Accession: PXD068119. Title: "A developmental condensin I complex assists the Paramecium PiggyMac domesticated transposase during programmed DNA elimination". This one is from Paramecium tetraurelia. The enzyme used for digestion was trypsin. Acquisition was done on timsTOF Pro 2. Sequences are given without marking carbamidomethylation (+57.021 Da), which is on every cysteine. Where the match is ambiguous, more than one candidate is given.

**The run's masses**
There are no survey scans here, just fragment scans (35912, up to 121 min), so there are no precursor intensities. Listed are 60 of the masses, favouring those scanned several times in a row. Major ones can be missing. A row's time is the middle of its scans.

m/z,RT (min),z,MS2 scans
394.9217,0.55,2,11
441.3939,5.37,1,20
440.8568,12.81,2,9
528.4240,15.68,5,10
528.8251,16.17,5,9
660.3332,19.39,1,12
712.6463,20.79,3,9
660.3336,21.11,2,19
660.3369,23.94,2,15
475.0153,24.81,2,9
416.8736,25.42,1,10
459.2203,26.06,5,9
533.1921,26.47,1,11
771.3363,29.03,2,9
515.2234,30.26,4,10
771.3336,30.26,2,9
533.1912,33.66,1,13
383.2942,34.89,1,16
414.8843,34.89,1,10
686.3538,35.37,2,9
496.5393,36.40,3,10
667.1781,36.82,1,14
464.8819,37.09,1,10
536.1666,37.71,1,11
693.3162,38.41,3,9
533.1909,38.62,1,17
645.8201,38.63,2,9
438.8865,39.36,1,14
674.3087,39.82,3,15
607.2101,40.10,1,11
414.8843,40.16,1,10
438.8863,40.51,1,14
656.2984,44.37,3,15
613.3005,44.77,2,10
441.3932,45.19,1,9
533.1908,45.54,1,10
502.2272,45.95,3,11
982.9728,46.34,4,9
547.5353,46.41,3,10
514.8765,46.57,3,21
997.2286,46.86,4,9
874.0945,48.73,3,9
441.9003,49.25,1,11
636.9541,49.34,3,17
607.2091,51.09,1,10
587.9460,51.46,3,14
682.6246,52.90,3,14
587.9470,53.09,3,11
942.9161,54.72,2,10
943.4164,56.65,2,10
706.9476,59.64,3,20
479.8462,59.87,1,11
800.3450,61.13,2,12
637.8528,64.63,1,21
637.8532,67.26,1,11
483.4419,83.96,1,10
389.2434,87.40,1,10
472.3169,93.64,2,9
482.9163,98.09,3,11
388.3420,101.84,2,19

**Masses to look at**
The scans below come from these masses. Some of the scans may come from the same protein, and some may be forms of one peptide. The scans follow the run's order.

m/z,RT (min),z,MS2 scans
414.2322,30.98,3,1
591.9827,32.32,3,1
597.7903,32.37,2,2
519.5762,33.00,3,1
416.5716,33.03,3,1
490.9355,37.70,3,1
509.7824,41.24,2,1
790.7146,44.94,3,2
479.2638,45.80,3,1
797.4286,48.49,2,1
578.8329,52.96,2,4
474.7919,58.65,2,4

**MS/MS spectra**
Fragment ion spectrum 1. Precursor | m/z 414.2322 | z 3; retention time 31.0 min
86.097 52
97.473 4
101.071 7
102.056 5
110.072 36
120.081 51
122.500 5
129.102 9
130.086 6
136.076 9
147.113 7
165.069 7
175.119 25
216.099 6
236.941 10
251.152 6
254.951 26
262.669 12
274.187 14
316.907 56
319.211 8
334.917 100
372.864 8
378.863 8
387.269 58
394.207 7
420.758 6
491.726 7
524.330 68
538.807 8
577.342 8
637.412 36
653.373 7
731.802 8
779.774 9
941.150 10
Top hit: M[Oxidation]QNTIIHIVR
How sure: 99%
Annotation: y1+ at 175.119 | y2+ at 274.187 | y3+ at 387.269 | y4+ at 524.330 | y4++ at 262.669 | y5+ at 637.412 | y5++ at 319.211 | internal NT at 216.099 | internal IH at 251.152 | imm L/I at 86.097 | imm Q at 101.071 | imm H at 110.072

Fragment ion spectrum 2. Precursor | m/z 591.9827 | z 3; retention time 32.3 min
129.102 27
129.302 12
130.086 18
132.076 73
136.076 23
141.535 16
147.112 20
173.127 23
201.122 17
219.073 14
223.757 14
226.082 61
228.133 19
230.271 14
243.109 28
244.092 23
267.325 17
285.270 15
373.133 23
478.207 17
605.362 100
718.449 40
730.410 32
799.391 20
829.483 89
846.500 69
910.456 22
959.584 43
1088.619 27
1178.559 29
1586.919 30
Top hit: NQSINEEIQITTQKK
How sure: 99%
Annotation: y1+ at 147.112 | y5+ at 605.362 | y6+ at 718.449 | y7+ at 846.500 | y8+ at 959.584 | y9+ at 1088.619 | b2+ at 243.109 | y1-H2O+ at 129.102 | y1-NH3+ at 130.086 | y7-NH3+ at 829.483 | b2-NH3+ at 226.082 | internal SI-CO at 173.127 | internal SI at 201.122 | internal IN at 228.133 | internal NE at 244.092 | internal NEE at 373.133

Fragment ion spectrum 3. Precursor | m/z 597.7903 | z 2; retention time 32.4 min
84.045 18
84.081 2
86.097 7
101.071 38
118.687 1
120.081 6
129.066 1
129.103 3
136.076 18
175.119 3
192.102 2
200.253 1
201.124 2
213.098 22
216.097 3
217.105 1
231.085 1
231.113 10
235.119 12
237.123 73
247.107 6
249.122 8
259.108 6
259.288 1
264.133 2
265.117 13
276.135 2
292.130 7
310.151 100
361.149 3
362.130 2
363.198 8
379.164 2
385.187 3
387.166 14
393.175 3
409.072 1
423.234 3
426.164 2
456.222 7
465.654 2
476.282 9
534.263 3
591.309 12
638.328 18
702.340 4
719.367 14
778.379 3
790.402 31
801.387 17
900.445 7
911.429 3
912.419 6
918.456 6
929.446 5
Top hit: EFQAQDLSTR
How sure: 99%
Annotation: y1+ at 175.119 | y3+ at 363.198 | y4+ at 476.282 | y5+ at 591.309 | y6+ at 719.367 | y7+ at 790.402 | y8+ at 918.456 | y6-NH3+ at 702.340 | y8-H2O+ at 900.445 | b2-H2O+ at 259.108 | b3-H2O+ at 387.166 | a2+ at 249.122 | imm E-H2O at 84.045 | imm L/I at 86.097 | imm Q at 101.071 | imm F at 120.081

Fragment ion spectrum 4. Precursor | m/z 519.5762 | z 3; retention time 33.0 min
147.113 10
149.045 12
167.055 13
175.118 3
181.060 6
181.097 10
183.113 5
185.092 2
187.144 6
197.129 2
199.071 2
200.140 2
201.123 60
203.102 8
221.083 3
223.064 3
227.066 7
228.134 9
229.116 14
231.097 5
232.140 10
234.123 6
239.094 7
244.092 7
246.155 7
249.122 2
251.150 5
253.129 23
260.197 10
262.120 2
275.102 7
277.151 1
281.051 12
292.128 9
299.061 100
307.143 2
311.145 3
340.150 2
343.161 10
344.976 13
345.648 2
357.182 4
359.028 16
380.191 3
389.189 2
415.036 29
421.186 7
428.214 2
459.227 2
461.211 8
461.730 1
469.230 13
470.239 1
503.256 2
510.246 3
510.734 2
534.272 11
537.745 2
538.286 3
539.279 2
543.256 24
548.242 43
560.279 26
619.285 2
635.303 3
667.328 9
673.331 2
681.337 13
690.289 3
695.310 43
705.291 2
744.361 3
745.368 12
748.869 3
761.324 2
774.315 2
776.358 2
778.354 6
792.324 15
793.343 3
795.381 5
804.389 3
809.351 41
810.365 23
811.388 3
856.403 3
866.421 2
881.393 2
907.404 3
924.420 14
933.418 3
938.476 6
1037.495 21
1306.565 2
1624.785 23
Top hit: HIEYM[Oxidation]AQEYDLK picked at isotope +1
How sure: 90%
Annotation: y1+ at 147.113 | y2+ at 260.197 | y4+ at 538.286 | y5+ at 667.328 | y6+ at 795.381 | y7+ at 866.421 | b2+ at 251.150 | b3+ at 380.191 | b4+ at 543.256 | b5+ at 690.289 | b5++ at 345.648 | b6+ at 761.324 | y6-NH3+ at 778.354 | y6-H2O++ at 389.189

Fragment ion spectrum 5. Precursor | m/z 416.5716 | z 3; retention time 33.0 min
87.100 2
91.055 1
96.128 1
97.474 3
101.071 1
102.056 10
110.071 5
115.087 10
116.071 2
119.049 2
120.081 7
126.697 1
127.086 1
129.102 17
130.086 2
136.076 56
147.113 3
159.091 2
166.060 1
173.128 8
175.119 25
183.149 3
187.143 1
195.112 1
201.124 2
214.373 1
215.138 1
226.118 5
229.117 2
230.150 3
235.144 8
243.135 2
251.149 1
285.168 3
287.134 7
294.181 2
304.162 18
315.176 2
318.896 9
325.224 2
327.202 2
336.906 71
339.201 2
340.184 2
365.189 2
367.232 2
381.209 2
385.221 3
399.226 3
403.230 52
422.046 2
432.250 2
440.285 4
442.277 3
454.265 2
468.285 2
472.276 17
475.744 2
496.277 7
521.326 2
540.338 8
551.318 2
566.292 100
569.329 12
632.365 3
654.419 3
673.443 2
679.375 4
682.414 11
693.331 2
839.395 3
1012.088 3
Top hit: TKLEPLYVER
How sure: 99%
Annotation: y1+ at 175.119 | y2+ at 304.162 | y3+ at 403.230 | y4+ at 566.292 | y5+ at 679.375 | b2+ at 230.150 | b4+ at 472.276 | b5+ at 569.329 | b5++ at 285.168 | b6+ at 682.414 | y2-NH3+ at 287.134 | y3-H2O+ at 385.221 | b3-H2O+ at 325.224 | b4-H2O+ at 454.265 | b5-H2O+ at 551.318 | a6+ at 654.419 | internal VE-CO at 201.124 | internal LE-CO at 215.138 | internal VE at 229.117 | internal LE at 243.135 | internal LEP at 340.184 | internal KLEP at 468.285 | imm E at 102.056 | imm Y at 136.076

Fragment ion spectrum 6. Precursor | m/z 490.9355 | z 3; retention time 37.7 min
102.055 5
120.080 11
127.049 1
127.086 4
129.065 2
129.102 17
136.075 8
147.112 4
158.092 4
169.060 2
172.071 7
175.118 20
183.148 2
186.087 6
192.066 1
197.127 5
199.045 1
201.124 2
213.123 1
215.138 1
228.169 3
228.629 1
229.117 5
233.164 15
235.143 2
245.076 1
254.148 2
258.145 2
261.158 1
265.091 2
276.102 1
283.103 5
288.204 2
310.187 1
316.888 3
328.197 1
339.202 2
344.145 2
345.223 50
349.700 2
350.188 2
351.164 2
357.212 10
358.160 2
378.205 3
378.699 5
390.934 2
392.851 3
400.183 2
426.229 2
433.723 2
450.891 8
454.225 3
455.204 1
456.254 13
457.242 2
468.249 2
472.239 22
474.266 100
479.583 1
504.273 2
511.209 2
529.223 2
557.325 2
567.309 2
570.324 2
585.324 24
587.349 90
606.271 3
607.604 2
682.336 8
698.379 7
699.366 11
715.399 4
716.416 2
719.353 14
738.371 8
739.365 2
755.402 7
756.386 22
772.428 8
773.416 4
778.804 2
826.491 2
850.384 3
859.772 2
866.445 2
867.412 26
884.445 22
Top hit: KVEDLNGQIEGLR
How sure: 99%
Annotation: y1+ at 175.118 | y2+ at 288.204 | y3+ at 345.223 | y4+ at 474.266 | y5+ at 587.349 | y7+ at 772.428 | b2+ at 228.169 | b3+ at 357.212 | b4+ at 472.239 | b5+ at 585.324 | b6+ at 699.366 | b6++ at 350.188 | b7+ at 756.386 | b7++ at 378.699 | b8+ at 884.445 | y1-NH3+ at 158.092 | y3-NH3+ at 328.197 | y4-H2O+ at 456.254 | y4-NH3+ at 457.242 | y4-H2O++ at 228.629 | y5-NH3+ at 570.324 | y6-NH3+ at 698.379 | y7-NH3+ at 755.402 | y7-NH3++ at 378.205 | b3-H2O+ at 339.202 | b4-H2O+ at 454.225 | b5-H2O+ at 567.309 | b6-NH3+ at 682.336 | b7-H2O+ at 738.371 | b7-NH3+ at 739.365 | b8-NH3+ at 867.412 | b8-H2O++ at 433.723 | a5+ at 557.325 | internal NG at 172.071 | internal GQ at 186.087 | internal VE-CO at 201.124 | internal VE at 229.117 | internal ED at 245.076 | internal VED at 344.145 | internal EDL at 358.160 | internal DLNG at 400.183 | imm E at 102.055

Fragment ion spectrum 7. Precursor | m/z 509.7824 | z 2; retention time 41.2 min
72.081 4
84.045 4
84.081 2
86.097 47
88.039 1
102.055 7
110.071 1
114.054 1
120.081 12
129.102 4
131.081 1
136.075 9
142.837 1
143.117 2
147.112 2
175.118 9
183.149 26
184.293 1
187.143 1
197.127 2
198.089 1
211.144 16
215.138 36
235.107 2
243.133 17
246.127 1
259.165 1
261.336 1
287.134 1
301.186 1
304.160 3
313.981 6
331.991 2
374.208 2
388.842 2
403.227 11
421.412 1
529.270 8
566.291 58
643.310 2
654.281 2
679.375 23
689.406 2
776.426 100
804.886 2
Relative to scan 5, the neutral mass is about 229.14 Da lighter. The peaks in common include scan 5's y1+, y2+, y3+, y4+ and y5+. Shifted by that mass: scan 5's b4+ to 243.133 (b2+ here).
Top hit: LEPLYVER
How sure: 99%
Annotation: y1+ at 175.118 | y2+ at 304.160 | y3+ at 403.227 | y4+ at 566.291 | y5+ at 679.375 | y6+ at 776.426 | b2+ at 243.133 | y2-NH3+ at 287.134 | a2+ at 215.138 | internal PL-CO at 183.149 | internal PL at 211.144 | internal PLY at 374.208 | imm V at 72.081 | imm E-H2O at 84.045 | imm L/I at 86.097 | imm E at 102.055 | imm Y at 136.075

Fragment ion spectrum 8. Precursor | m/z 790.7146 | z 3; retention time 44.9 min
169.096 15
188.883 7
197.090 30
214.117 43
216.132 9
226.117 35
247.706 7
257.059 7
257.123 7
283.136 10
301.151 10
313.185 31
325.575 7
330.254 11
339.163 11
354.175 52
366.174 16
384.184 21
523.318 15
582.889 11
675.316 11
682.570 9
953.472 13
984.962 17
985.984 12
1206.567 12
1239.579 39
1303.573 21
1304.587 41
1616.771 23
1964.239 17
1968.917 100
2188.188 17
Top hit: VNSTPQQPSKPLSSEDFFSM[Oxidation]K
How sure: 90%
Annotation: y5+ at 675.316 | y11+ at 1303.573 | y17+ at 1968.917 | y17++ at 984.962 | b2+ at 214.117 | b3+ at 301.151 | y11-CH4SO+ at 1239.579 | b2-NH3+ at 197.090 | b3-H2O+ at 283.136 | b4-H2O+ at 384.184 | internal PSK at 313.185 | internal PQQ at 354.175 | internal PSKPL at 523.318

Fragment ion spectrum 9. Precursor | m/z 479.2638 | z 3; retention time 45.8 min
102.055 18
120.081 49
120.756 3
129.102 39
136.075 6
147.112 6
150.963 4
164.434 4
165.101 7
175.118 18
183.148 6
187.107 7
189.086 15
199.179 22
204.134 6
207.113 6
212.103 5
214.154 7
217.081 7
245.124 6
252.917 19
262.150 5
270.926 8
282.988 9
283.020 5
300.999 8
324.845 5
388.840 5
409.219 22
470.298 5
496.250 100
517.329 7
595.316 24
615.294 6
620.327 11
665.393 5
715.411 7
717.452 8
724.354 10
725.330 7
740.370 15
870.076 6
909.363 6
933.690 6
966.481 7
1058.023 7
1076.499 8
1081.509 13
Top hit: IIKDIEEVSFSR
How sure: 99%
Annotation: y1+ at 175.118 | y2+ at 262.150 | y3+ at 409.219 | y4+ at 496.250 | y5+ at 595.316 | y6+ at 724.354 | y8+ at 966.481 | y9+ at 1081.509 | b4+ at 470.298 | y2-NH3+ at 245.124 | a2+ at 199.179 | internal VS at 187.107 | imm E at 102.055 | imm F at 120.081

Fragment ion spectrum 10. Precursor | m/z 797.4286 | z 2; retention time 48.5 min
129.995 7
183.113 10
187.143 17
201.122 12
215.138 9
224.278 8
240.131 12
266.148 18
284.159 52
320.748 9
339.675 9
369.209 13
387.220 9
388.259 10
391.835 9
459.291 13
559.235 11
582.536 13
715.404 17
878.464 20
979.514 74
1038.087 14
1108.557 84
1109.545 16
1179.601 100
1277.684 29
Top hit: VTTLAETYQQAIQK
How sure: 99%
Annotation: y3+ at 388.259 | y4+ at 459.291 | y6+ at 715.404 | y7+ at 878.464 | y8+ at 979.514 | y9+ at 1108.557 | y10+ at 1179.601 | b2+ at 201.122 | b2-H2O+ at 183.113 | b3-H2O+ at 284.159 | internal TL-CO at 187.143 | internal TL at 215.138 | internal TTLA at 387.220

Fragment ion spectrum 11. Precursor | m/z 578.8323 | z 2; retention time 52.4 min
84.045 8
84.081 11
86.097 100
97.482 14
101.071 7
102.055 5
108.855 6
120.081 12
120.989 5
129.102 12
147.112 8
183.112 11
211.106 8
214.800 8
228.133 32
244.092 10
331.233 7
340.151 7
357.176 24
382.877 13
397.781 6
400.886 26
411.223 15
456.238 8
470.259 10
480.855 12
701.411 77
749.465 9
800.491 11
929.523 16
Top hit: LNEVLQELAK
How sure: 99%
Annotation: y1+ at 147.112 | y3+ at 331.233 | y6+ at 701.411 | y7+ at 800.491 | y8+ at 929.523 | b2+ at 228.133 | b3+ at 357.176 | b4+ at 456.238 | y1-H2O+ at 129.102 | b2-NH3+ at 211.106 | b3-NH3+ at 340.151 | internal NE at 244.092 | internal EVLQ at 470.259 | imm E-H2O at 84.045 | imm K-NH3 at 84.081 | imm L/I at 86.097 | imm Q at 101.071 | imm E at 102.055

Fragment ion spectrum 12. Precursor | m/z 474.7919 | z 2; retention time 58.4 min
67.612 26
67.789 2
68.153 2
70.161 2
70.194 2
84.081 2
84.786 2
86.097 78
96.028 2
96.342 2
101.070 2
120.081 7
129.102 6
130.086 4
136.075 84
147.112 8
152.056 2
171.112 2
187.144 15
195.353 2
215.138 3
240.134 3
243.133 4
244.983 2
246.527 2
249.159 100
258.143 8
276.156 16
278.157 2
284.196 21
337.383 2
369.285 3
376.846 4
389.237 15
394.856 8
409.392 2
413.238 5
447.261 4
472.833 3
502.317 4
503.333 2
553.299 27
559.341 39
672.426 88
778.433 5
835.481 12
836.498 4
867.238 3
Top hit: LYIGLLEK
How sure: 99%
Annotation: y1+ at 147.112 | y2+ at 276.156 | y3+ at 389.237 | y4+ at 502.317 | y5+ at 559.341 | y6+ at 672.426 | y7+ at 835.481 | b4+ at 447.261 | y1-H2O+ at 129.102 | y1-NH3+ at 130.086 | y2-H2O+ at 258.143 | a2+ at 249.159 | internal IG at 171.112 | internal LE-CO at 215.138 | internal LE at 243.133 | internal IGL at 284.196 | internal GLLE at 413.238 | imm K-NH3 at 84.081 | imm L/I at 86.097 | imm Y at 136.075

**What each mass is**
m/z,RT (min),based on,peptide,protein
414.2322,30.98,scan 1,M[Oxidation]QNTIIHIVR,BZIP domain-containing protein (A0BTF0)
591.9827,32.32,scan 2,NQSINEEIQITTQKK,TFIIS central domain-containing protein (A0CLN3)
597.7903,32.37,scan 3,EFQAQDLSTR,TFIIS central domain-containing protein (A0CLN3)
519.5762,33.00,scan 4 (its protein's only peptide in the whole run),HIEYM[Oxidation]AQEYDLK picked at isotope +1,HTH psq-type domain-containing protein (A0C7P9) (rests on one peptide)
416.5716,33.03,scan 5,TKLEPLYVER,TFIIS central domain-containing protein (A0CLN3)
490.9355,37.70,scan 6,KVEDLNGQIEGLR,BZIP domain-containing protein (A0BTF0)
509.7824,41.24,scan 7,LEPLYVER,TFIIS central domain-containing protein (A0CLN3)
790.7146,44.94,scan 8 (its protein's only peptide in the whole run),VNSTPQQPSKPLSSEDFFSM[Oxidation]K,HTH psq-type domain-containing protein (A0C7P9) (rests on one peptide)
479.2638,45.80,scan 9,IIKDIEEVSFSR,TFIIS central domain-containing protein (A0CLN3)
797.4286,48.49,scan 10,VTTLAETYQQAIQK,Phosducin domain-containing protein (A0EHY2)
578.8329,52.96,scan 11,LNEVLQELAK,Phosducin domain-containing protein (A0EHY2)
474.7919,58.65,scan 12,LYIGLLEK,BZIP domain-containing protein (A0BTF0)

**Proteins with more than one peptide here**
- Scans 1, 6 and 12: 3 peptides of BZIP domain-containing protein (GSPATT00032049001, A0BTF0). These scans cover residues 149-169 and 295-304 of its 437 residues.
- Scans 2, 3, 5, 7 and 9: 5 peptides of TFIIS central domain-containing protein (GSPATT00008249001, A0CLN3). These scans cover residues 424-433, 457-466 and 501-527 of its 579 residues.
- Scans 4 and 8: 2 peptides of HTH psq-type domain-containing protein (GSPATT00035947001, A0C7P9). These scans cover residues 32-43 and 124-144 of its 212 residues.
- Scans 10 and 11: 2 peptides of Phosducin domain-containing protein (GSPATT00027250001, A0EHY2). These scans cover residues 25-38 and 115-124 of its 235 residues.